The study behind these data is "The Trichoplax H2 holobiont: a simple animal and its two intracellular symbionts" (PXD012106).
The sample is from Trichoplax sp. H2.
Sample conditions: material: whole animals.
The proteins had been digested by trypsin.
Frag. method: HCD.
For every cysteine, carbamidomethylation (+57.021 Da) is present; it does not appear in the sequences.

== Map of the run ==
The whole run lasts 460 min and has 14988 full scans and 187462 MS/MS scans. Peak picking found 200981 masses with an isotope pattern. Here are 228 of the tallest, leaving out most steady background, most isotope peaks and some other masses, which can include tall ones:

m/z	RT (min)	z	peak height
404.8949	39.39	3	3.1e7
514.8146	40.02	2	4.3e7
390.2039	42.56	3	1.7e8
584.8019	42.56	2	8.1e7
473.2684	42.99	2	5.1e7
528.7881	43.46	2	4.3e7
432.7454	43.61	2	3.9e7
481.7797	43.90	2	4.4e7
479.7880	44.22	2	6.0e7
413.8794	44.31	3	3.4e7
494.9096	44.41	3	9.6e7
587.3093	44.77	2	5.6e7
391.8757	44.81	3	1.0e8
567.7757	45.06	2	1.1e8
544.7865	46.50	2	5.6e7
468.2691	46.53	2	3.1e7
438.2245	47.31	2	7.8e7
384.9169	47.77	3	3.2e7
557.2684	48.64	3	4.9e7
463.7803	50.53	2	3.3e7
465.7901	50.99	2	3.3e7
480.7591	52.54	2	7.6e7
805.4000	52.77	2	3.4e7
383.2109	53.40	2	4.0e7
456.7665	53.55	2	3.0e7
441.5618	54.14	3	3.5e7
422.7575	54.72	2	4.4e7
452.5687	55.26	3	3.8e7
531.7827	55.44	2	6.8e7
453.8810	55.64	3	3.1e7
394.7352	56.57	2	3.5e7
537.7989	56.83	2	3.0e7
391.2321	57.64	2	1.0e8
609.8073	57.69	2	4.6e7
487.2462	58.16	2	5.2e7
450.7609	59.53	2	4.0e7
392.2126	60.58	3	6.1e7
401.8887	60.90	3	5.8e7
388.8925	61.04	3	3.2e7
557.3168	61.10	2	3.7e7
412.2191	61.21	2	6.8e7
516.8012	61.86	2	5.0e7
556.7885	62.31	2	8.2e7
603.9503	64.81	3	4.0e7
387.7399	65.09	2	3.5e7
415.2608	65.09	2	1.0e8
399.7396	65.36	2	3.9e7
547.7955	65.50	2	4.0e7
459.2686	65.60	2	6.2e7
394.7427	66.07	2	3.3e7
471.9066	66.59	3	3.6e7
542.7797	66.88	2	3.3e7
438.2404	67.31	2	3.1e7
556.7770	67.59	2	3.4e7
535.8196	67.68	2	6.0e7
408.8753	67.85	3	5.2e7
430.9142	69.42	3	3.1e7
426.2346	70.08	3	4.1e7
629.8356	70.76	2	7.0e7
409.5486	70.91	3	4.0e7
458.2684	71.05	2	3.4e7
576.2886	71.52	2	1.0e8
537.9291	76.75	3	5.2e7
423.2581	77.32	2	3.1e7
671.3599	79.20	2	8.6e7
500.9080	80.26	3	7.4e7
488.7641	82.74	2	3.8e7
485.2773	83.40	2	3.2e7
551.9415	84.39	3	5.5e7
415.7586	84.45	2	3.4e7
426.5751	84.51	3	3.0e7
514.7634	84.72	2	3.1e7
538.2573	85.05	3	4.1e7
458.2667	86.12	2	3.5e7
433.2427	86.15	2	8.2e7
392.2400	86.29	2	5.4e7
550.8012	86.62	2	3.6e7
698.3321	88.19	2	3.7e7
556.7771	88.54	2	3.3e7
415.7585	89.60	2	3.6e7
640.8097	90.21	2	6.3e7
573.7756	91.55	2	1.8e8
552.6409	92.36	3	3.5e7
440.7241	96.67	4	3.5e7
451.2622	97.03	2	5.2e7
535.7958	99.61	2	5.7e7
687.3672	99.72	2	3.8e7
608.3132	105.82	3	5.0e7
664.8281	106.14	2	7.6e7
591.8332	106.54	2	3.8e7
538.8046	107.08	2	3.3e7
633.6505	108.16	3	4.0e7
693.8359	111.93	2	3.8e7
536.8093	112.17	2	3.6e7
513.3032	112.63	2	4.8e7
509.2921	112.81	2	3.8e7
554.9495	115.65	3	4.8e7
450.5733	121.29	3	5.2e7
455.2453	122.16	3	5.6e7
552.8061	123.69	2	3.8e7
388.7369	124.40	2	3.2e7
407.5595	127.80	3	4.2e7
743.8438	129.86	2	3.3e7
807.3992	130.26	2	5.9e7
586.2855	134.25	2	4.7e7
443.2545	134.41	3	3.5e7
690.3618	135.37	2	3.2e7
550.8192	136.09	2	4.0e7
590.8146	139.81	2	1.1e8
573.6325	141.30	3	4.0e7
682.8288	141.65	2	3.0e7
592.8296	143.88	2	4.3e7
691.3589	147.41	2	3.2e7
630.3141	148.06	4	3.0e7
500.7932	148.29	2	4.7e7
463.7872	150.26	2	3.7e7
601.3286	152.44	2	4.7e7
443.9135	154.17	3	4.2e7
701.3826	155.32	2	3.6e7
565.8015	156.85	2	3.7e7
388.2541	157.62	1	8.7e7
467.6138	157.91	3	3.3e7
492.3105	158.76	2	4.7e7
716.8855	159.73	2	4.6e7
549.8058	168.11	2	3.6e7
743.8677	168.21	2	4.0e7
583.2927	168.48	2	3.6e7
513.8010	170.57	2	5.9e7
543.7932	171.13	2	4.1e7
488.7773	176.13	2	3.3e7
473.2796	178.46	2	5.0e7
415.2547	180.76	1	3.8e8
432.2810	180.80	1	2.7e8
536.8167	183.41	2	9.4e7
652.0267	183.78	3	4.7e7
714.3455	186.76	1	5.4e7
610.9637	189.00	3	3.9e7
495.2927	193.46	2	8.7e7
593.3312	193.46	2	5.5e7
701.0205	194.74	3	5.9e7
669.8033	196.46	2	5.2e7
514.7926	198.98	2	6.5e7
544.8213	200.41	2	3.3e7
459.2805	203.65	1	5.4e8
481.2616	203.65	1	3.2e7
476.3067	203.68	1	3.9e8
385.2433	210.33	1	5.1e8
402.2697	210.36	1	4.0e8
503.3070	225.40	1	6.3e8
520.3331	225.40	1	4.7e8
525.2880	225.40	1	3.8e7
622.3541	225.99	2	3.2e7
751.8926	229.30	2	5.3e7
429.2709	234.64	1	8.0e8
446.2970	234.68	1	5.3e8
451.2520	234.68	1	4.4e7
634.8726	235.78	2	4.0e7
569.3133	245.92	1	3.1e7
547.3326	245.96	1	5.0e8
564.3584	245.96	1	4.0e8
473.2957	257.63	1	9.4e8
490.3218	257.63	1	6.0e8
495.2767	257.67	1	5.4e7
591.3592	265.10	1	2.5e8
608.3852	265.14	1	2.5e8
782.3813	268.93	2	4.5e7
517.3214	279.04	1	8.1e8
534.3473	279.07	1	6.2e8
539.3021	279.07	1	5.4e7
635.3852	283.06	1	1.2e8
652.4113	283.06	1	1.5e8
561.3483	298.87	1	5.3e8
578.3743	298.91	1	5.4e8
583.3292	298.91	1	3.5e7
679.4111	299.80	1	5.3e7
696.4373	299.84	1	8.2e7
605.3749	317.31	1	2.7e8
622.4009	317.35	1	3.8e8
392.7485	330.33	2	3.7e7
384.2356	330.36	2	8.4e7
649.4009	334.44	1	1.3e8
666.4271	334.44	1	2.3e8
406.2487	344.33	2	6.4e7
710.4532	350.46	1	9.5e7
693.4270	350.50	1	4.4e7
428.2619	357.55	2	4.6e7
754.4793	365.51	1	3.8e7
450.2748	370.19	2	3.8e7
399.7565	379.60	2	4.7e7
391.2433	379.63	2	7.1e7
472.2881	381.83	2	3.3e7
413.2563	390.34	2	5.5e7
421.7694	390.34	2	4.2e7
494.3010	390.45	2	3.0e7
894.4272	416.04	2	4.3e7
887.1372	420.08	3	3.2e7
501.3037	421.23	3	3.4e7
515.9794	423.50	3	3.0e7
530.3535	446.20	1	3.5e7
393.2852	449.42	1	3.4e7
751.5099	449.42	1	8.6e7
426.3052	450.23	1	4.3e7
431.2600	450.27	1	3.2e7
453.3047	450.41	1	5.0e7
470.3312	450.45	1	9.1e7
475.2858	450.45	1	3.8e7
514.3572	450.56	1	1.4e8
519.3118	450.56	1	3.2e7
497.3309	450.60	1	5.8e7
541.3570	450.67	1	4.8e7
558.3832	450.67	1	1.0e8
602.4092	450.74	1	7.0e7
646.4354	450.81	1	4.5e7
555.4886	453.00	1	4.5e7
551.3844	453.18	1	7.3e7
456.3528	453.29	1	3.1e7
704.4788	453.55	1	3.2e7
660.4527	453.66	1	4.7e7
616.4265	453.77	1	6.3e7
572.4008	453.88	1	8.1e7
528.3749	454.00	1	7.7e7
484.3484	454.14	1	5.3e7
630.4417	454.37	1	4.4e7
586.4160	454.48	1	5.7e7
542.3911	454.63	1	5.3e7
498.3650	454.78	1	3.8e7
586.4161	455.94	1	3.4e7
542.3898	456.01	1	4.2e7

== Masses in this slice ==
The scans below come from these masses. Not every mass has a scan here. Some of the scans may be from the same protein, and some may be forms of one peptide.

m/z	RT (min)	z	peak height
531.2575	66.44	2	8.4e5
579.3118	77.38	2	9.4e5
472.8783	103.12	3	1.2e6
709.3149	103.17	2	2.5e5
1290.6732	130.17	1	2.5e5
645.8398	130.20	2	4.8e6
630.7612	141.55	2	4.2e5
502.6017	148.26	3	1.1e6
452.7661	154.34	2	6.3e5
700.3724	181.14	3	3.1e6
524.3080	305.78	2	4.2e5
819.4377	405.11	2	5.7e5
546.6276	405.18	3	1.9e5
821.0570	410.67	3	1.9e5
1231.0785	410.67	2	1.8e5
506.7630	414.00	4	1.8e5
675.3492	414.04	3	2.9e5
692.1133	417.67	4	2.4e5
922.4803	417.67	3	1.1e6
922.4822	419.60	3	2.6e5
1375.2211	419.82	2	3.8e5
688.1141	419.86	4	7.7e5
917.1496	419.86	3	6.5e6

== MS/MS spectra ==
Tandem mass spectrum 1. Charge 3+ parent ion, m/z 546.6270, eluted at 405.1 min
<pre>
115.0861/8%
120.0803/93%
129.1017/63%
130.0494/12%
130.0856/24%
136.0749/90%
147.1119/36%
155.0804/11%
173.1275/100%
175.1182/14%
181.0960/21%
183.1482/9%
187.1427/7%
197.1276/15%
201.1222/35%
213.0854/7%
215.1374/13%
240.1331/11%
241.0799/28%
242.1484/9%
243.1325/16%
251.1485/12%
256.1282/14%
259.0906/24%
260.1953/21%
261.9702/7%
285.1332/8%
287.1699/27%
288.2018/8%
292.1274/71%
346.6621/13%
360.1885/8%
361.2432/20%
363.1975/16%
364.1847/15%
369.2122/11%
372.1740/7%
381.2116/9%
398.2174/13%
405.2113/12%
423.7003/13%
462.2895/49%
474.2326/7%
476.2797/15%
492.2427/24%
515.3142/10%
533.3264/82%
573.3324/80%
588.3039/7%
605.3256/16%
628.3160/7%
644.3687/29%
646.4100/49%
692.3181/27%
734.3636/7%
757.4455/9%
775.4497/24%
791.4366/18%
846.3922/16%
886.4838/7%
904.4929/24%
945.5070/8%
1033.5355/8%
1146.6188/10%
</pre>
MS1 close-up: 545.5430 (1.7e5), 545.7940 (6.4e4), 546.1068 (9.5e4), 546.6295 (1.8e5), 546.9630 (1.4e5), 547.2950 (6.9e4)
Fragment assignments: 147.1119: y1 +K | 260.1953: y2 +I | 361.2432: y3 +T | 462.2895: y4 +T | 533.3264: y5 +A | 646.4100: y6 +L | 775.4497: y7 +E | 904.4929: y8 +E | 1033.5355: y9 +E | 1146.6188: y10 +I | 201.1222: b2 +SL | 364.1847: b3 +Y | 492.2427: b4 +Q | 605.3256: b5 +I | 734.3636: b6 +E | 129.1017: y1-H2O | 130.0856: y1-NH3 | 515.3142: y5-H2O | 757.4455: y7-H2O | 886.4838: y8-H2O | 474.2326: b4-H2O | 588.3039: b5-NH3 | 173.1275: a2 | 187.1427: int. TI-CO | 197.1276: int. TI-H2O | 215.1374: int. TI | 241.0799: int. EE-H2O | 242.1484: int. QI | 243.1325: int. IE | 259.0906: int. EE | 292.1274: int. YQ | 372.1740: int. IEE | 405.2113: int. LYQ | 136.0749: Imm-Y
Sequence: SLYQIEEELATTIK
Confidence in the match: near certain, 99%
From: RNA helicase (TRIADDRAFT_51339, B3RIJ4, Trichoplax adhaerens)

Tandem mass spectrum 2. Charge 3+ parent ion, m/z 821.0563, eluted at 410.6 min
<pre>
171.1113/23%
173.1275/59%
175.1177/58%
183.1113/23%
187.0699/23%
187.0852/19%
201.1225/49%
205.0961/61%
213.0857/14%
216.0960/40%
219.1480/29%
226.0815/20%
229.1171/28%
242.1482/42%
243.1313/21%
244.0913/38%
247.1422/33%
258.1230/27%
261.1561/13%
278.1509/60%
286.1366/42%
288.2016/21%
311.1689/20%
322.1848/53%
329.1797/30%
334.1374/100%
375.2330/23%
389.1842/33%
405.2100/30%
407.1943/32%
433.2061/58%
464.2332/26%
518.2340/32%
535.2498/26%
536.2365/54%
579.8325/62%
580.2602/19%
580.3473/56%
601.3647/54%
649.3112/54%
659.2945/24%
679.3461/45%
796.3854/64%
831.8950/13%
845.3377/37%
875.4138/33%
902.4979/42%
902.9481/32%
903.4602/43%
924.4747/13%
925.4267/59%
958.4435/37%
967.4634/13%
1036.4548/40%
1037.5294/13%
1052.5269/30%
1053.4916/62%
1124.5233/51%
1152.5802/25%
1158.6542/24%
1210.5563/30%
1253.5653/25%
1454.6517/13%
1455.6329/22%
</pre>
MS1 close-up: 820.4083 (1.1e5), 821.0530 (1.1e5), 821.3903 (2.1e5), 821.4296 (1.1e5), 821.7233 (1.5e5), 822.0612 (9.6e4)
Fragment assignments: 278.1509: y2 +MK | 407.1943: y3 +E | 536.2365: y4 +E | 649.3112: y5 +L | 796.3854: y6 +F | 925.4267: y7 +E | 1053.4916: y8 +Q | 1124.5233: y9 +A | 1253.5653: y10 +E | 1454.6517: y12 +SN | 205.0961: b2 +FG | 334.1374: b3 +E | 433.2061: b4 +V | 679.3461: b6 +FV | 389.1842: y3-H2O | 1036.4548: y8-NH3 | 187.0852: b2-H2O | 405.2100: a4 | 286.1366: int. GEV | 311.1689: int. SLQ-H2O | 329.1797: int. SLQ
Sequence: FGEVFVSLQSNEAQEFLEEMK
Confidence in the match: near certain, 99%
From: Uncharacterized protein (TRIADDRAFT_17678, B3RIP2, Trichoplax adhaerens)

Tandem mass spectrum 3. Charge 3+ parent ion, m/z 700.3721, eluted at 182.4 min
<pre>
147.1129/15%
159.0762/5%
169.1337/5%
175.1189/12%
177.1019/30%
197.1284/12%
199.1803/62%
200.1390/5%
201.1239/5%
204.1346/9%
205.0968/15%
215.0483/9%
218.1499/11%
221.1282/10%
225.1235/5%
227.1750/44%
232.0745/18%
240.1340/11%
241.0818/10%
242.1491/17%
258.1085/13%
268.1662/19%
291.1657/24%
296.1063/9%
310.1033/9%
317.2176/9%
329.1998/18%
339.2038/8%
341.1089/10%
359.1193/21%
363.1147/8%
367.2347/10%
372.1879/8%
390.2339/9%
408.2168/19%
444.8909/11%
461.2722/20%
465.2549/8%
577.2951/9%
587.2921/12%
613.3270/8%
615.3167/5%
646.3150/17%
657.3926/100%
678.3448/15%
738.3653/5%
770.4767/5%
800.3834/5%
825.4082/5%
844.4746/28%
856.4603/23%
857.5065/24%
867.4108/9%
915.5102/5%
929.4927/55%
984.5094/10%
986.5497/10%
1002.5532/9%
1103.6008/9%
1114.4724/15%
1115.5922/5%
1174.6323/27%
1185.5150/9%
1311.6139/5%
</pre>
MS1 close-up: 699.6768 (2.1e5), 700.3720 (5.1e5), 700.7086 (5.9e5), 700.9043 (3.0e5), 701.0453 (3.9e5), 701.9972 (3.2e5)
Fragment assignments: 147.1129: y1 +K | 204.1346: y2 +G | 291.1657: y3 +S | 390.2339: y4 +V | 461.2722: y5 +A | 657.3926: y7 +PV | 329.1998: y7++ | 770.4767: y8 +I | 857.5065: y9 +S | 986.5497: y10 +E | 1115.5922: y11 +E | 205.0968: b2 +GF | 646.3150: b6 | 372.1879: b7++ +P | 856.4603: b8 +I | 984.5094: b9 +Q | 613.3270: y12-H2O++ | 1311.6139: b12-H2O | 177.1019: a2 | 268.1662: int. PVA | 339.2038: int. PIQ | 367.2347: int. PVAV
Sequence: GFEKPSPIQEESIPVAVSGK
Confidence in the match: near certain, 99%
From: RNA helicase (TRIADDRAFT_51339, B3RIJ4, Trichoplax adhaerens)

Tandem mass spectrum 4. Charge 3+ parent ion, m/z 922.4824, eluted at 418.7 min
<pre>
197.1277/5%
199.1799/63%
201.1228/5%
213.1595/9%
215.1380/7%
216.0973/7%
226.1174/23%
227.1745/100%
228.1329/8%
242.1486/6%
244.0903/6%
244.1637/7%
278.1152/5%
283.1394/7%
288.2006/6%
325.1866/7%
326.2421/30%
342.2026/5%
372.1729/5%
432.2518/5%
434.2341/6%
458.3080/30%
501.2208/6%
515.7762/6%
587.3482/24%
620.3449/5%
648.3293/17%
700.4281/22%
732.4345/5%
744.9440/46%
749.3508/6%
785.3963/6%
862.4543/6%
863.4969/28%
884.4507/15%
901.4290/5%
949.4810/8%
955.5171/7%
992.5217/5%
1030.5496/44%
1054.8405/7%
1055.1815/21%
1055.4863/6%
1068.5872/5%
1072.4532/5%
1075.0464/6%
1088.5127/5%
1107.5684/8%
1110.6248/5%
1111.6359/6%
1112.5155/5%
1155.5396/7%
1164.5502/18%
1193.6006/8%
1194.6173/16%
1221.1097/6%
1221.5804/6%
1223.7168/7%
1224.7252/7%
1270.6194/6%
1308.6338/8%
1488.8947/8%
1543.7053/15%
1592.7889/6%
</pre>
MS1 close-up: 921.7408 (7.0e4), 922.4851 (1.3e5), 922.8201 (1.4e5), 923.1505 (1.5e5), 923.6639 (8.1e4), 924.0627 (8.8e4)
Fragment assignments: 288.2006: y2 +IR | 458.3080: y4 +GL | 587.3482: y5 +E | 700.4281: y6 +L | 863.4969: y7 +Y | 432.2518: y7++ | 992.5217: y8 +E | 1193.6006: y10 +SN | 1308.6338: y11 +D | 227.1745: b2 +LL | 326.2421: b3 +V | 1110.6248: b10 | 1223.7168: b11 +L | 342.2026: y6-NH3++ | 1155.5396: y20-NH3++ | 199.1799: a2 | 201.1228: int. LS | 213.1595: int. LV | 216.0973: int. NE-CO | 244.0903: int. NE | 1111.6359: b10 isotope | 1224.7252: b11 isotope
Sequence: LLVLDEADKLLSM[+15.9949]DSNEYLEGLIR
Confidence in the match: near certain, 99%
From: RNA helicase (TRIADDRAFT_51339, B3RIJ4, Trichoplax adhaerens)

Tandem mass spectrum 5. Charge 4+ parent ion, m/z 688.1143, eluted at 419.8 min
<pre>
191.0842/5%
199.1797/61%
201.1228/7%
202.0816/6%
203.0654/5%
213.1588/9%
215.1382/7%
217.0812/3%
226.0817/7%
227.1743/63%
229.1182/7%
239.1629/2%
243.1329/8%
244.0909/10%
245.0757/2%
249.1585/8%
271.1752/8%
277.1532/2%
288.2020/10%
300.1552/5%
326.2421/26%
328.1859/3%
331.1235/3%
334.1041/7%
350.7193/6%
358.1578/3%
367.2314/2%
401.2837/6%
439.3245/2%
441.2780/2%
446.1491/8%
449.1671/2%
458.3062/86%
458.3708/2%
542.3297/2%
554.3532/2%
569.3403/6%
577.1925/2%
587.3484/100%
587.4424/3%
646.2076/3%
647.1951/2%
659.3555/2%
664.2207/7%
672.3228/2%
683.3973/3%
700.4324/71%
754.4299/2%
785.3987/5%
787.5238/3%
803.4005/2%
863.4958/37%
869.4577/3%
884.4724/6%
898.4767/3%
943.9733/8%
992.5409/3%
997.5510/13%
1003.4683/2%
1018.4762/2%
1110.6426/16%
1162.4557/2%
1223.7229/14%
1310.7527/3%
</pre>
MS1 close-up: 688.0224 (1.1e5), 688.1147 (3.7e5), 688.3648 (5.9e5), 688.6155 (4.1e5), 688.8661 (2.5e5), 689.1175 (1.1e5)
Relative to scan 4, this peptide measures about 16.00 Da lighter. The peaks in common include scan 4's b10, b11, y2, y4, y5, y6, y7 and y8.
Fragment assignments: 288.2020: y2 +IR | 401.2837: y3 +L | 458.3062: y4 +G | 587.3484: y5 +E | 700.4324: y6 +L | 350.7193: y6++ | 863.4958: y7 +Y | 992.5409: y8 +E | 227.1743: b2 +LL | 326.2421: b3 +V | 439.3245: b4 +L | 554.3532: b5 +D | 683.3973: b6 +E | 754.4299: b7 +A | 869.4577: b8 +D | 997.5510: b9 +K | 1110.6426: b10 +L | 1223.7229: b11 +L | 1310.7527: b12 +S | 943.9733: b17++ | 271.1752: y2-NH3 | 441.2780: y4-NH3 | 569.3403: y5-H2O | 199.1797: a2 | 201.1228: int. LS | 202.0816: int. SN | 203.0654: int. DS | 213.1588: int. LV | 215.1382: int. LE-CO | 217.0812: int. DE-CO | 226.0817: int. NE-H2O | 229.1182: int. LD | 243.1329: int. LE | 244.0909: int. NE | 245.0757: int. DE | 249.1585: int. YL-CO | 277.1532: int. YL | 300.1552: int. LEG | 328.1859: int. VLD | 331.1235: int. SNE | 334.1041: int. SMD | 358.1578: int. LDE | 446.1491: int. DSNE
Sequence: LLVLDEADKLLSMDSNEYLEGLIR
Confidence in the match: near certain, 99%
From: RNA helicase (TRIADDRAFT_51339, B3RIJ4, Trichoplax adhaerens)

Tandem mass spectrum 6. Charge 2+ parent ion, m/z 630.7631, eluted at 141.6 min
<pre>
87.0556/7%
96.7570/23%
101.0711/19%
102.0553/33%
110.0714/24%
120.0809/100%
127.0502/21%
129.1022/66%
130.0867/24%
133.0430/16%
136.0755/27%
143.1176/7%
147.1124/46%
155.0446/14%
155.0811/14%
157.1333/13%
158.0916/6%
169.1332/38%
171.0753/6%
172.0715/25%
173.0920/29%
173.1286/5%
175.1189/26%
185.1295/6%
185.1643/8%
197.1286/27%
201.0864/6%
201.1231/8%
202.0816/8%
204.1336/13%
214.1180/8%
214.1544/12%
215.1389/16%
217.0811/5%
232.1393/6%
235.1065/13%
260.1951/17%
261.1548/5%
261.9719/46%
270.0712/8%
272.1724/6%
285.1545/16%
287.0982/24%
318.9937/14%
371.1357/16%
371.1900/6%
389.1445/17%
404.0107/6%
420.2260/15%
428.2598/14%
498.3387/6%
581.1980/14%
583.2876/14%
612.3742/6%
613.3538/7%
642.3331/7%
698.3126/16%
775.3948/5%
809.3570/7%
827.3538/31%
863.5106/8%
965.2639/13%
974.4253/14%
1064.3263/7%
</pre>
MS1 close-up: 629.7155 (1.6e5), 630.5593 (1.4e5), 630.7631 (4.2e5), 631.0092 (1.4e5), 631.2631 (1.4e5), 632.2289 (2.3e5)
Fragment assignments: 147.1124: y1 +K | 260.1951: y2 +L | 420.2260: y3 +C | 583.2876: y4 +Y | 698.3126: y5 +D | 827.3538: y6 +E | 974.4253: y7 +F | 172.0715: b2 +GN | 287.0982: b3 +D | 129.1022: y1-H2O | 130.0867: y1-NH3 | 809.3570: y6-H2O | 155.0446: b2-NH3 | 270.0712: b3-NH3 | 87.0556: Imm-N | 102.0553: Imm-E | 120.0809: Imm-F | 133.0430: Imm-C(cam) | 136.0755: Imm-Y
Sequence: GNDFEDYCLK
Confidence in the match: near certain, 99%
From: RNA helicase (TRIADDRAFT_51339, B3RIJ4, Trichoplax adhaerens)

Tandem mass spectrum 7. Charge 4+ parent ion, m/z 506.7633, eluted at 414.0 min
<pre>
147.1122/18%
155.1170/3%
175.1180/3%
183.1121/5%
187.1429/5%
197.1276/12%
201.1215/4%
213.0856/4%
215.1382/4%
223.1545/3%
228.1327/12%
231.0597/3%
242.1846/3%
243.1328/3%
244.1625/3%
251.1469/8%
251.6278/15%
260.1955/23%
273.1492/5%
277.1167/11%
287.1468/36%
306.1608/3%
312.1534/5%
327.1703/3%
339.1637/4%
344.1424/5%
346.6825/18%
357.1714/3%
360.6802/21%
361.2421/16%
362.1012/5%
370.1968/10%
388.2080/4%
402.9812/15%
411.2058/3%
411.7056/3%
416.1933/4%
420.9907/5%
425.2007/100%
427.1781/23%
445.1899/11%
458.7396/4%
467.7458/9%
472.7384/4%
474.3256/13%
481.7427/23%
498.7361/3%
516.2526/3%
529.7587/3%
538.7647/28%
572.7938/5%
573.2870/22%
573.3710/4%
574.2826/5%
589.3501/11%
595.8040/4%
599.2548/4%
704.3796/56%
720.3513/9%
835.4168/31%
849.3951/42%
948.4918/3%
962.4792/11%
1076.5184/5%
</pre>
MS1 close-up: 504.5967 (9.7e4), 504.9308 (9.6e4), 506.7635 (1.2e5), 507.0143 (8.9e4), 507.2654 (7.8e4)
Fragment assignments: 147.1122: y1 +K | 260.1955: y2 +L | 361.2421: y3 +T | 474.3256: y4 +L | 589.3501: y5 +D | 704.3796: y6 +D | 835.4168: y7 +M | 251.1469: b2 +HL | 388.2080: b3 +H | 251.6278: b4++ +N | 573.2870: b5 +A | 287.1468: b5++ | 720.3513: b6 +F | 360.6802: b6++ | 849.3951: b7 +E | 425.2007: b7++ | 962.4792: b8 +I | 481.7427: b8++ | 1076.5184: b9 +N | 538.7647: b9++ | 242.1846: y2-H2O | 370.1968: b3-H2O | 416.1933: b7-H2O++ | 472.7384: b8-H2O++ | 529.7587: b9-H2O++ | 223.1545: a2 | 187.1429: int. LT-CO | 197.1276: int. LT-H2O | 215.1382: int. LT | 228.1327: int. IN | 231.0597: int. DD | 243.1328: int. EI | 277.1167: int. FE | 344.1424: int. DDL | 362.1012: int. MDD | 445.1899: int. DDLT
Sequence: HLHNAFEINLMDDLTLK
Confidence in the match: near certain, 99%
From: RNA helicase (TRIADDRAFT_51339, B3RIJ4, Trichoplax adhaerens)

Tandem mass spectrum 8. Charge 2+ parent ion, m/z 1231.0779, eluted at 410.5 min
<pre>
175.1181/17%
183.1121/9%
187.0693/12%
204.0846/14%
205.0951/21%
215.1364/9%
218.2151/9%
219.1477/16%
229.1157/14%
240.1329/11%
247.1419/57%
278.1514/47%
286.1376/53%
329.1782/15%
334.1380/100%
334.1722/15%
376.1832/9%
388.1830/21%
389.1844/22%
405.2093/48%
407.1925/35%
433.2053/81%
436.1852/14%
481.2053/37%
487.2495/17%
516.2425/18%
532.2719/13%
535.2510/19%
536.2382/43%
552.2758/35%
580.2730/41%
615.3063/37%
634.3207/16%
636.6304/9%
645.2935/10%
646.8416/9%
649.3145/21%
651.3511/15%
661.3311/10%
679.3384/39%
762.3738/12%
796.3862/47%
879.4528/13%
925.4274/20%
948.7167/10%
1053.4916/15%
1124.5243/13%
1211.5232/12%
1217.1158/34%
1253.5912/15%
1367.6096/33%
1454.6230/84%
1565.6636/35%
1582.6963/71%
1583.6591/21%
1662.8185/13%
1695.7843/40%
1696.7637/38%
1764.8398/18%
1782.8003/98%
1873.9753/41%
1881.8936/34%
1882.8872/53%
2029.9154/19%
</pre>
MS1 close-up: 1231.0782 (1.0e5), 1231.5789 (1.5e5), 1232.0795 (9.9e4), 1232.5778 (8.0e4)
Same neutral mass as scan 2, at another charge and at about the same time. The peaks in common include that scan's y3, y4, y5, y6, y7, y8, y9 and y12.
Fragment assignments: 278.1514: y2 +MK | 407.1925: y3 +E | 536.2382: y4 +E | 649.3145: y5 +L | 796.3862: y6 +F | 925.4274: y7 +E | 1053.4916: y8 +Q | 1124.5243: y9 +A | 1367.6096: y11 +NE | 1454.6230: y12 +S | 1582.6963: y13 +Q | 1695.7843: y14 +L | 1782.8003: y15 +S | 1881.8936: y16 +V | 205.0951: b2 +FG | 334.1380: b3 +E | 433.2053: b4 +V | 580.2730: b5 +F | 679.3384: b6 +V | 879.4528: b8 +SL | 389.1844: y3-H2O | 1565.6636: y13-NH3 | 661.3311: b6-H2O | 405.2093: a4 | 552.2758: a5 | 187.0693: int. GE | 219.1477: int. VF-CO | 229.1157: int. EV | 247.1419: int. VF | 286.1376: int. GEV | 329.1782: int. SLQ | 334.1722: int. FVS | 376.1832: int. EVF | 1882.8872: y16 isotope
Sequence: FGEVFVSLQSNEAQEFLEEMK
Confidence in the match: near certain, 99%
From: Uncharacterized protein (TRIADDRAFT_17678, B3RIP2, Trichoplax adhaerens)

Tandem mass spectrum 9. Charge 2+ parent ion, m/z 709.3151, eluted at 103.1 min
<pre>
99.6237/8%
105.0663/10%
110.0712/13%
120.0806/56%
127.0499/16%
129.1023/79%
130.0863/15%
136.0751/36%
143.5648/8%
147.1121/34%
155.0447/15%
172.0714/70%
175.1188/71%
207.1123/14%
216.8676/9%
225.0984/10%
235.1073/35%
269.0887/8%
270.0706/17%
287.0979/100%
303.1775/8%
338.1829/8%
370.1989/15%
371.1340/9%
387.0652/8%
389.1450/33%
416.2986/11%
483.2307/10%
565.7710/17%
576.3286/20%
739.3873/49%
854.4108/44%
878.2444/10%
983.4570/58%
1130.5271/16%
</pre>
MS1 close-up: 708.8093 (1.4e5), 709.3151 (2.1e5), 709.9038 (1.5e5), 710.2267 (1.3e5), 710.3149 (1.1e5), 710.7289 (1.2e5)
Fragment assignments: 175.1188: y1 +R | 416.2986: y3 +LK | 576.3286: y4 +C | 739.3873: y5 +Y | 370.1989: y5++ | 854.4108: y6 +D | 983.4570: y7 +E | 1130.5271: y8 +F | 565.7710: y8++ | 172.0714: b2 +GN | 287.0979: b3 +D | 483.2307: y7-H2O++ | 155.0447: b2-NH3 | 269.0887: b3-H2O | 270.0706: b3-NH3 | 120.0806: Imm-F | 136.0751: Imm-Y
Sequence: GNDFEDYCLKR isolated at M+1
Confidence in the match: near certain, 99%
From: RNA helicase (TRIADDRAFT_51339, B3RIJ4, Trichoplax adhaerens)

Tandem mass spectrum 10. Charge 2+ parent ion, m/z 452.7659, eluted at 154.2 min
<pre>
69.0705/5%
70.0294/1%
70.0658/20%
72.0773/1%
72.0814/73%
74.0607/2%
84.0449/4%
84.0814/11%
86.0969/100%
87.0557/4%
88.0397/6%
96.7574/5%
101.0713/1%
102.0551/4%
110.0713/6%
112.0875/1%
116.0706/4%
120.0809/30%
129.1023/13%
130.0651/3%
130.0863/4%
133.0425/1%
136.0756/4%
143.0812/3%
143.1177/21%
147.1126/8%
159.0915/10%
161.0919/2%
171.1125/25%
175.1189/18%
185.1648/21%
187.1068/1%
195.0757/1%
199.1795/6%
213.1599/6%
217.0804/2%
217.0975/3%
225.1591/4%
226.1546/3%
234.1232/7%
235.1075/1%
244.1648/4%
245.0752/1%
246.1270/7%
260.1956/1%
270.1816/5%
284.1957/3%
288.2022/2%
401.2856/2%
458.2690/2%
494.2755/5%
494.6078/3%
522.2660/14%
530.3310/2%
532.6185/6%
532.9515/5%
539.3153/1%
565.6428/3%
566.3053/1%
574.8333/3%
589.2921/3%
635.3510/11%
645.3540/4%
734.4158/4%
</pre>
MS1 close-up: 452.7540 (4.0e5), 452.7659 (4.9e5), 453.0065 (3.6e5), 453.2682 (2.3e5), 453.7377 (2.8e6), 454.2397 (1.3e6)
Fragment assignments: 175.1189: y1 +R | 522.2660: y4 +AFE | 635.3510: y5 +L | 734.4158: y6 +V | 171.1125: b2 +VA | 270.1816: b3 +V | 143.1177: a2 | 185.1648: int. VL-CO | 213.1599: int. VL | 284.1957: int. AVL | 72.0814: Imm-V | 84.0449: Imm-E-H2O | 86.0969: Imm-L/I | 102.0551: Imm-E | 112.0875: Imm-R-NH3 | 120.0809: Imm-F
Sequence: VAVLAFER
Confidence in the match: very likely, 95%
From: Uncharacterized protein (TRIADDRAFT_59188, B3S542, Trichoplax adhaerens)

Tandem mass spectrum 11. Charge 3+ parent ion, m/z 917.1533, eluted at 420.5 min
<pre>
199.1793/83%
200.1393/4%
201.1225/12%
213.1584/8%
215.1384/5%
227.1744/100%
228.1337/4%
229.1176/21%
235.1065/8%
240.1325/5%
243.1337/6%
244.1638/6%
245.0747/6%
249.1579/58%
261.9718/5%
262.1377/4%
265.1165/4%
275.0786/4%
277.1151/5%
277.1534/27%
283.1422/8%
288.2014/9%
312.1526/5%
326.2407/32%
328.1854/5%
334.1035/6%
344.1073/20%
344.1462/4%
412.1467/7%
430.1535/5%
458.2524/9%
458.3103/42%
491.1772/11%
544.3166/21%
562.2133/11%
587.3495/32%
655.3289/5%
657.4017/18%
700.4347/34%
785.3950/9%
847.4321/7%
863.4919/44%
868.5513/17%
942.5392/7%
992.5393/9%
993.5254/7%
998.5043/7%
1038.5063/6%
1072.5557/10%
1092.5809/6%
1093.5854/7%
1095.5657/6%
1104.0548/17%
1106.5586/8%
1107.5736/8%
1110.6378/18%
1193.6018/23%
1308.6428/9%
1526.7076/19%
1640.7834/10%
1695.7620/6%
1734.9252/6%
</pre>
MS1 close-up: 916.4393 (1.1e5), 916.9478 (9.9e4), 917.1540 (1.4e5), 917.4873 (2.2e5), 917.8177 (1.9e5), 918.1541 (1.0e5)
Same neutral mass as scan 5, at another charge. Recurring here: scan 5's b3, b10, y2, y4, y5, y6, y7 and y8.
Fragment assignments: 288.2014: y2 +IR | 458.3103: y4 +GL | 587.3495: y5 +E | 700.4347: y6 +L | 863.4919: y7 +Y | 992.5393: y8 +E | 1193.6018: y10 +SN | 1308.6428: y11 +D | 1526.7076: y13 +SM | 998.5043: y17++ | 227.1744: b2 +LL | 326.2407: b3 +V | 1110.6378: b10 | 199.1793: a2 | 201.1225: int. LS | 213.1584: int. LV | 215.1384: int. LE-CO | 229.1176: int. LD | 243.1337: int. LE | 245.0747: int. DE | 249.1579: int. YL-CO | 277.1534: int. YL | 328.1854: int. VLD | 334.1035: int. SMD
Sequence: LLVLDEADKLLSMDSNEYLEGLIR
Confidence in the match: near certain, 99%
From: RNA helicase (TRIADDRAFT_51339, B3RIJ4, Trichoplax adhaerens)

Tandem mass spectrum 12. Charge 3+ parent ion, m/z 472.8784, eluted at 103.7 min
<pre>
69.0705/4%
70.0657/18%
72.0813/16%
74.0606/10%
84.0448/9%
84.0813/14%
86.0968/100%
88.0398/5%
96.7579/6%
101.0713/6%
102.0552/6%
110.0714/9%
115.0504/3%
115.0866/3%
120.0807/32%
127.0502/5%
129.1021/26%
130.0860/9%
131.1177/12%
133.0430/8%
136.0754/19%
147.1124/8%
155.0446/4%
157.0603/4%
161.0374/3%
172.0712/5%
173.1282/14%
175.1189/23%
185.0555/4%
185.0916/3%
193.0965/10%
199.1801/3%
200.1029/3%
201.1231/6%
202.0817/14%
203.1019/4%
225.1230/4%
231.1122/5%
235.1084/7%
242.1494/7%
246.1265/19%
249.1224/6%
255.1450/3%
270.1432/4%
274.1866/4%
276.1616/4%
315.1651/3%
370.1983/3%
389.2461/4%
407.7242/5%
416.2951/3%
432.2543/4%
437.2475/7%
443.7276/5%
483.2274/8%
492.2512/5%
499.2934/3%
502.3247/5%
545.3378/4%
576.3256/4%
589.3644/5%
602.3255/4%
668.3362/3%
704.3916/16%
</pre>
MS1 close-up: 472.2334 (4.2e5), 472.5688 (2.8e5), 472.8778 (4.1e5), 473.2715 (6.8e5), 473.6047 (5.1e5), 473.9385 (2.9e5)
Against scan 6, the neutral mass is about 156.10 Da heavier. The peaks in common include scan 6's b2. Moved by the same mass: that scan's y2 to 416.2951 (y3 here), y3 to 576.3256 (y4 here).
Fragment assignments: 175.1189: y1 +R | 416.2951: y3 +LK | 576.3256: y4 +C | 370.1983: y5++ +Y | 172.0712: b2 +GN | 483.2274: y7-H2O++ | 155.0446: b2-NH3 | 84.0448: Imm-E-H2O | 84.0813: Imm-K-NH3 | 86.0968: Imm-L/I | 88.0398: Imm-D | 102.0552: Imm-E | 120.0807: Imm-F | 133.0430: Imm-C(cam) | 136.0754: Imm-Y
Sequence: GNDFEDYCLKR
Confidence in the match: near certain, 99%
From: RNA helicase (TRIADDRAFT_51339, B3RIJ4, Trichoplax adhaerens)

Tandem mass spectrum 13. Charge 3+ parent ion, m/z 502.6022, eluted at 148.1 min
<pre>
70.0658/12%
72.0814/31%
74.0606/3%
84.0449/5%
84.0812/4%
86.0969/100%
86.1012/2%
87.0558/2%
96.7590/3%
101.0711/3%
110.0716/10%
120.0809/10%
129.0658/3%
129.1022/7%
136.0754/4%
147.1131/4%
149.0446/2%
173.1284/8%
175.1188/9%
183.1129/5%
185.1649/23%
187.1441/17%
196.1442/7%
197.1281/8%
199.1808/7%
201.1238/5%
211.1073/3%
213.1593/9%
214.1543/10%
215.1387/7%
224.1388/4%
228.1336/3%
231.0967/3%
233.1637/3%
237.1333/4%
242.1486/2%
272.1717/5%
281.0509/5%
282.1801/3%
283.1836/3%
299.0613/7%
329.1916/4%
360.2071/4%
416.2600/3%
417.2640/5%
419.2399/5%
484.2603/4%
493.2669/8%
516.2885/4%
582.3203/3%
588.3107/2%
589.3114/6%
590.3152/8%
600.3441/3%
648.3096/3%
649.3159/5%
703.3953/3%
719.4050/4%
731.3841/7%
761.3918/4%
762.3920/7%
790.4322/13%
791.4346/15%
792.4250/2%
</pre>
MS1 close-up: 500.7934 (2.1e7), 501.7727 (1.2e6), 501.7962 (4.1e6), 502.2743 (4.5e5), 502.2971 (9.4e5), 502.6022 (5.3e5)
Fragment assignments: 175.1188: y1 +R | 329.1916: y3 +PG | 600.3441: y6 +VAT | 731.3841: y7 +M | 484.2603: y9++ +HV | 582.3203: y11++ +PV | 228.1336: b2 +LN | 211.1073: b2-NH3 | 197.1281: int. PV | 237.1333: int. VH | 70.0658: Imm-P | 72.0814: Imm-V | 74.0606: Imm-T | 86.0969: Imm-L/I | 87.0558: Imm-N | 110.0716: Imm-H
Sequence: LNDPVHVMVATPGR
Confidence in the match: near certain, 99%
From: RNA helicase (TRIADDRAFT_51339, B3RIJ4, Trichoplax adhaerens)

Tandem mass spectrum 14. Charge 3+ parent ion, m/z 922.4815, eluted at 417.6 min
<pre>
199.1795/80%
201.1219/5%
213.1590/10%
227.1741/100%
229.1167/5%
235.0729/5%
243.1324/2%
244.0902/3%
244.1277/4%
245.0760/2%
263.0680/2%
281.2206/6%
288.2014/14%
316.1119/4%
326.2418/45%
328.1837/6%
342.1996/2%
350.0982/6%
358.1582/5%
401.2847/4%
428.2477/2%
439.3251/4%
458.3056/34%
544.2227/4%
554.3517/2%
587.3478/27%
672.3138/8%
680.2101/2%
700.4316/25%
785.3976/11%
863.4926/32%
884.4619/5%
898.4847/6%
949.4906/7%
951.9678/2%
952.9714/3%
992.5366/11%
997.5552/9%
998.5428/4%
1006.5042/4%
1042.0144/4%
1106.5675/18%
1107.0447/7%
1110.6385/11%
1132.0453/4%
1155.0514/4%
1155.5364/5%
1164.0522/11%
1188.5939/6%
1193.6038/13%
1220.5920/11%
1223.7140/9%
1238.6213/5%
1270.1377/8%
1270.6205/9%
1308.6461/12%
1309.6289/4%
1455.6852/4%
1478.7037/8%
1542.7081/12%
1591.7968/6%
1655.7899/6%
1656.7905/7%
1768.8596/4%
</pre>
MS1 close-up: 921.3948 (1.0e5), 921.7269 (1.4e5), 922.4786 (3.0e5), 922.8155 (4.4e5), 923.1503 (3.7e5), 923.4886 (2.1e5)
The same precursor as scan 4. Recurring here: that scan's y2, y4, y5, y6, y7, y8, y10 and y11.
Fragment assignments: 288.2014: y2 +IR | 401.2847: y3 +L | 458.3056: y4 +G | 587.3478: y5 +E | 700.4316: y6 +L | 863.4926: y7 +Y | 992.5366: y8 +E | 1106.5675: y9 +N | 1193.6038: y10 +S | 1308.6461: y11 +D | 1542.7081: y13 +SM[+15.9949] | 1655.7899: y14 +L | 1768.8596: y15 +L | 1006.5042: y17++ +DK | 1042.0144: y18++ +A | 1164.0522: y20++ +DE | 1220.5920: y21++ +L | 1270.1377: y22++ +V | 227.1741: b2 +LL | 326.2418: b3 +V | 439.3251: b4 +L | 554.3517: b5 +D | 997.5552: b9 | 1110.6385: b10 +L | 1223.7140: b11 +L | 951.9678: b17++ | 1478.7037: y13-CH4SO | 1591.7968: y14-CH4SO | 1132.0453: y20-CH4SO++ | 1155.0514: y20-H2O++ | 1155.5364: y20-NH3++ | 1188.5939: y21-CH4SO++ | 199.1795: a2 | 201.1219: int. LS | 213.1590: int. LV | 229.1167: int. LD | 235.0729: int. SM[+15.9949] | 243.1324: int. LE | 244.0902: int. NE | 244.1277: int. DK | 245.0760: int. DE | 263.0680: int. M[+15.9949]D | 316.1119: int. DEA | 328.1837: int. VLD | 350.0982: int. SM[+15.9949]D | 358.1582: int. LDE | 428.2477: int. ADKL | 1656.7905: y14 isotope
Sequence: LLVLDEADKLLSM[+15.9949]DSNEYLEGLIR
Confidence in the match: near certain, 99%
From: RNA helicase (TRIADDRAFT_51339, B3RIJ4, Trichoplax adhaerens)

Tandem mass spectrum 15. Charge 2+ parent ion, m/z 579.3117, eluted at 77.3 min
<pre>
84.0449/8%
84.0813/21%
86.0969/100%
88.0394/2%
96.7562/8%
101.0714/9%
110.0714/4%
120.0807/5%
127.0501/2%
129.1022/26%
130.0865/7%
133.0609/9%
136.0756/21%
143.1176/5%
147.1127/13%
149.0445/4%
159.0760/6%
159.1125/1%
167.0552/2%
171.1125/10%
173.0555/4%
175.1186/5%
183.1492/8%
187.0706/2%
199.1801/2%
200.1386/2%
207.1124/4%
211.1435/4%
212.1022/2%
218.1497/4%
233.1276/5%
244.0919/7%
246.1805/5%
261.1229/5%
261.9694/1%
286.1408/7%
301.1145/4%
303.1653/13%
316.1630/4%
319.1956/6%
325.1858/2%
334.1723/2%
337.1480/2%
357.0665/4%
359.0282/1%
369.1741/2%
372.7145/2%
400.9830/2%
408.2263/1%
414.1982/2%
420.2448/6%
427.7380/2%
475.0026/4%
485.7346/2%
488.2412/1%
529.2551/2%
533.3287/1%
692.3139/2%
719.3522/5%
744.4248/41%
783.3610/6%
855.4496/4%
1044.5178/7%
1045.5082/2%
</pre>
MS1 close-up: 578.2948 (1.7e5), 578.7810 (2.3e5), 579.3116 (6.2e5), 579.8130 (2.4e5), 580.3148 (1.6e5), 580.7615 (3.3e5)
Fragment assignments: 147.1127: y1 +K | 218.1497: y2 +A | 319.1956: y3 +T | 420.2448: y4 +T | 533.3287: y5 +L | 744.4248: y7 +PN | 372.7145: y7++ | 171.1125: b2 +IG | 286.1408: b3 +D | 414.1982: b4 +Q | 129.1022: y1-H2O | 130.0865: y1-NH3 | 200.1386: y2-H2O | 855.4496: y8-NH3 | 427.7380: y8-H2O++ | 143.1176: a2 | 173.0555: int. GD | 212.1022: int. PN | 244.0919: int. DQ | 301.1145: int. GDQ | 325.1858: int. PNL | 84.0449: Imm-Q-NH3 | 84.0813: Imm-K-NH3 | 86.0969: Imm-L/I | 88.0394: Imm-D | 101.0714: Imm-Q
Sequence: IGDQPNLTTAK
Confidence in the match: near certain, 99%
From: Uncharacterized protein (TRIADDRAFT_59188, B3S542, Trichoplax adhaerens)

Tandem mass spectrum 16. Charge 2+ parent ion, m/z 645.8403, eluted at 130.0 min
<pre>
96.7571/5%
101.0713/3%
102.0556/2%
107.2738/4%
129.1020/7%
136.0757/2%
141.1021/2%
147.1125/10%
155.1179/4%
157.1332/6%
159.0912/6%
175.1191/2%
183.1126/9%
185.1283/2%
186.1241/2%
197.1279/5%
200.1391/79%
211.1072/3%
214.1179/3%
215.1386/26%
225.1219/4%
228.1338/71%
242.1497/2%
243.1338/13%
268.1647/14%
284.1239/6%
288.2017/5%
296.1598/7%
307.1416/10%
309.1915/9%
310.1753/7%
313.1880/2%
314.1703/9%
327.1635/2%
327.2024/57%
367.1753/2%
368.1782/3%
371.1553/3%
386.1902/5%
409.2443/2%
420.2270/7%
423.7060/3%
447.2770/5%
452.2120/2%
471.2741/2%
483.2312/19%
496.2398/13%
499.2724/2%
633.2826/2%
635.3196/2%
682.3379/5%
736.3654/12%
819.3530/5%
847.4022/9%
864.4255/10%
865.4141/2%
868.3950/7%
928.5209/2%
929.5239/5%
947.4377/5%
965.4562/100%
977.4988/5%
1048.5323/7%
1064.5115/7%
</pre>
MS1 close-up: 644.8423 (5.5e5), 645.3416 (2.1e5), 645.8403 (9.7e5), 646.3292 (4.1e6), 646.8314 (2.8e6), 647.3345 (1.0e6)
Fragment assignments: 147.1125: y1 +K | 307.1416: y2 +C | 420.2270: y3 +I | 635.3196: y5 +SQ | 736.3654: y6 +T | 864.4255: y7 +Q | 977.4988: y8 +L | 1048.5323: y9 +A | 243.1338: b2 +EL | 314.1703: b3 +A | 129.1020: y1-H2O | 847.4022: y7-NH3 | 423.7060: y7-H2O++ | 225.1219: b2-H2O | 296.1598: b3-H2O | 409.2443: b4-H2O | 102.0556: a1 | 215.1386: a2 | 313.1880: int. ALQ | 101.0713: Imm-Q
Sequence: ELALQTSQICK
Confidence in the match: near certain, 99%
From: RNA helicase (TRIADDRAFT_51339, B3RIJ4, Trichoplax adhaerens)
Looks chimeric with: NLVPGESVYGEK/2 at m/z 646.33, with 228.1338: b2 | 327.2024: b3 | 496.2398: y4 | 682.3379: y6 | 965.4562: y9

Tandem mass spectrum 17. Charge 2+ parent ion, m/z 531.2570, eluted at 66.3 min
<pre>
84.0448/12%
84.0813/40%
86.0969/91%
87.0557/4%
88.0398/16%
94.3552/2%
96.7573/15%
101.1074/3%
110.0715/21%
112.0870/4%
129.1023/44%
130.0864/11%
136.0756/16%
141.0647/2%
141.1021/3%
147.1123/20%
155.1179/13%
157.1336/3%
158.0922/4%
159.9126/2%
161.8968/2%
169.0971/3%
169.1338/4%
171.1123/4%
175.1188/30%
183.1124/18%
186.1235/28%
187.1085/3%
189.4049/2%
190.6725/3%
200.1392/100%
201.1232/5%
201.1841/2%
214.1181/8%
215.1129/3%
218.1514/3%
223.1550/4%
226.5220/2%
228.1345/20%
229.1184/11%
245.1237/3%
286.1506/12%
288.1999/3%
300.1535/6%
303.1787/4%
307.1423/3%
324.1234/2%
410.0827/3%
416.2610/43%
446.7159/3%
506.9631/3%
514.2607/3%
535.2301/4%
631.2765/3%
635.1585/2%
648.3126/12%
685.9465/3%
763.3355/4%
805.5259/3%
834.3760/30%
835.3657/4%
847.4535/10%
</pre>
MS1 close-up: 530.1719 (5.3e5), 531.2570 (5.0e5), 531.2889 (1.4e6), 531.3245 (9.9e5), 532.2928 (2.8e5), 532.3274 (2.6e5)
Fragment assignments: 147.1123: y1 +K | 307.1423: y2 +C | 535.2301: y4 +NN | 648.3126: y5 +L | 763.3355: y6 +D | 834.3760: y7 +A | 228.1345: b2 +NI | 129.1023: y1-H2O | 130.0864: y1-NH3 | 87.0557: a1 | 200.1392: a2 | 201.1232: int. DL-CO | 229.1184: int. DL | 300.1535: int. IAD | 84.0813: Imm-K-NH3 | 86.0969: Imm-L/I | 88.0398: Imm-D | 101.1074: Imm-K
Sequence: NIADLNNCK
Confidence in the match: near certain, 99%
From: RNA helicase (TRIADDRAFT_51339, B3RIJ4, Trichoplax adhaerens)

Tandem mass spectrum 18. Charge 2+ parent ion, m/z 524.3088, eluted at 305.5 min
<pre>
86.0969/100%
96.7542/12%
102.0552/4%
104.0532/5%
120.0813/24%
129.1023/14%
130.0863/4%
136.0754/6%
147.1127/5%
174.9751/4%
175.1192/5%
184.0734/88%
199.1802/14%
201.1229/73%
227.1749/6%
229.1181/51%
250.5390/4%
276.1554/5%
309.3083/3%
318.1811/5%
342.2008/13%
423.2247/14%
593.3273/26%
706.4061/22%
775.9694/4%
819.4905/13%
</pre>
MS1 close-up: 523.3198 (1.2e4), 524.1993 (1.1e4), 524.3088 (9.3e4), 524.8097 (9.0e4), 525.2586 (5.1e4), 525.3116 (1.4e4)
Fragment assignments: 147.1127: y1 +K | 276.1554: y2 +E | 423.2247: y3 +F | 593.3273: y5 +GI | 706.4061: y6 +I | 819.4905: y7 +L | 229.1181: b2 +DL | 342.2008: b3 +L | 129.1023: y1-H2O | 130.0863: y1-NH3 | 201.1229: a2 | 199.1802: int. LL-CO | 227.1749: int. LL | 318.1811: int. GIF | 86.0969: Imm-L/I | 102.0552: Imm-E | 120.0813: Imm-F
Sequence: DLLIGIFEK
Confidence in the match: near certain, 99%
From: RNA helicase (TRIADDRAFT_51339, B3RIJ4, Trichoplax adhaerens)

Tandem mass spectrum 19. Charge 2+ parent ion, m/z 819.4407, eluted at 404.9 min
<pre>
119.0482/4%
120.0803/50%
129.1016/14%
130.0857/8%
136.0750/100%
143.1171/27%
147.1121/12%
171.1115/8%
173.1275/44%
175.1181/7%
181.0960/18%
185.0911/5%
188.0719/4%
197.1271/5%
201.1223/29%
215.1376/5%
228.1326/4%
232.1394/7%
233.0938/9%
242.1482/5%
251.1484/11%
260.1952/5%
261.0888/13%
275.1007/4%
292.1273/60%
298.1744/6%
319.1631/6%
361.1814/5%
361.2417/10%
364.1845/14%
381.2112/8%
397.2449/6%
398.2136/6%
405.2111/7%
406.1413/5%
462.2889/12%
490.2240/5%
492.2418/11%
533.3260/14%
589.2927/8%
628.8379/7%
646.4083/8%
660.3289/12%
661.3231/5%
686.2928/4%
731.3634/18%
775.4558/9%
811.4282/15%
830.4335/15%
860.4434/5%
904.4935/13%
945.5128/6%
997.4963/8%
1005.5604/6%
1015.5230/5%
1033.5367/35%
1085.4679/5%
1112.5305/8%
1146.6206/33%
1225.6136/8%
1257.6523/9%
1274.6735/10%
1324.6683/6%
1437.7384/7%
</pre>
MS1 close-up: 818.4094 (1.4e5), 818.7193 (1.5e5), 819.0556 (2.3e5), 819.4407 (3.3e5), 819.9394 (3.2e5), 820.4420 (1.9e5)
Same neutral mass as scan 1, at another charge and at about the same time. The peaks in common include scan 1's y3, y4, y5, y6, y7, y8, y9 and y10.
Fragment assignments: 147.1121: y1 +K | 260.1952: y2 +I | 361.2417: y3 +T | 462.2889: y4 +T | 533.3260: y5 +A | 646.4083: y6 +L | 775.4558: y7 +E | 904.4935: y8 +E | 1033.5367: y9 +E | 1146.6206: y10 +I | 1274.6735: y11 +Q | 1437.7384: y12 +Y | 201.1223: b2 +SL | 364.1845: b3 +Y | 492.2418: b4 +Q | 129.1016: y1-H2O | 130.0857: y1-NH3 | 1015.5230: y9-H2O | 1257.6523: y11-NH3 | 628.8379: y11-H2O++ | 173.1275: a2 | 197.1271: int. TI-H2O | 215.1376: int. TI | 242.1482: int. QI | 292.1273: int. YQ | 405.2111: int. LYQ | 136.0750: Imm-Y
Sequence: SLYQIEEELATTIK
Confidence in the match: very likely, 90%
From: RNA helicase (TRIADDRAFT_51339, B3RIJ4, Trichoplax adhaerens)

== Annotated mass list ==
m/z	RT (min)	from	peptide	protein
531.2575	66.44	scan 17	NIADLNNCK	RNA helicase (B3RIJ4)
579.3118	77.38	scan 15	IGDQPNLTTAK	Uncharacterized protein (B3S542)
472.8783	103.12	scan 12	GNDFEDYCLKR	RNA helicase (B3RIJ4)
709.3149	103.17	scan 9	GNDFEDYCLKR isolated at M+1	RNA helicase (B3RIJ4)
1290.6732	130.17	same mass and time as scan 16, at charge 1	ELALQTSQICK	RNA helicase (B3RIJ4)
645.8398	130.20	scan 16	ELALQTSQICK	RNA helicase (B3RIJ4)
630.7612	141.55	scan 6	GNDFEDYCLK	RNA helicase (B3RIJ4)
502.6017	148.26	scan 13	LNDPVHVMVATPGR	RNA helicase (B3RIJ4)
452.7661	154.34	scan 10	VAVLAFER	Uncharacterized protein (B3S542)
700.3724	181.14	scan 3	GFEKPSPIQEESIPVAVSGK	RNA helicase (B3RIJ4)
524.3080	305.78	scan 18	DLLIGIFEK	RNA helicase (B3RIJ4)
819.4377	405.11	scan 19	SLYQIEEELATTIK	RNA helicase (B3RIJ4)
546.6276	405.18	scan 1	SLYQIEEELATTIK	RNA helicase (B3RIJ4)
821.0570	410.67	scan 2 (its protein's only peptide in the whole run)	FGEVFVSLQSNEAQEFLEEMK	Uncharacterized protein (B3RIP2) (rests on one peptide)
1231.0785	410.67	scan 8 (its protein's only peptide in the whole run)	FGEVFVSLQSNEAQEFLEEMK	Uncharacterized protein (B3RIP2) (rests on one peptide)
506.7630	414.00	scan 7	HLHNAFEINLMDDLTLK	RNA helicase (B3RIJ4)
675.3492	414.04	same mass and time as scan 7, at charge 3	HLHNAFEINLMDDLTLK	RNA helicase (B3RIJ4)
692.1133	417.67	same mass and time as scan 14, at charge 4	LLVLDEADKLLSM[+15.9949]DSNEYLEGLIR	RNA helicase (B3RIJ4)
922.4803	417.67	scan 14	LLVLDEADKLLSM[+15.9949]DSNEYLEGLIR	RNA helicase (B3RIJ4)
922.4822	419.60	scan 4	LLVLDEADKLLSM[+15.9949]DSNEYLEGLIR	RNA helicase (B3RIJ4)
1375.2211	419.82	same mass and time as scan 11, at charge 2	LLVLDEADKLLSMDSNEYLEGLIR	RNA helicase (B3RIJ4)
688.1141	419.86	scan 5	LLVLDEADKLLSMDSNEYLEGLIR	RNA helicase (B3RIJ4)
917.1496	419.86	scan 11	LLVLDEADKLLSMDSNEYLEGLIR	RNA helicase (B3RIJ4)

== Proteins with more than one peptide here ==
- Scans 1, 3, 4, 5, 6, 7, 9, 11, 12, 13, 14, 16, 17, 18 and 19: 10 peptides of RNA helicase (TRIADDRAFT_51339, B3RIJ4, Trichoplax adhaerens). These scans cover residues 50-89, 130-140, 166-179, 187-219, 245-261 and 385-398 of its 418 residues.
- Scans 10 and 15: 2 peptides of Uncharacterized protein (TRIADDRAFT_59188, B3S542, Trichoplax adhaerens). These scans cover residues 38-48 and 191-198 of its 233 residues.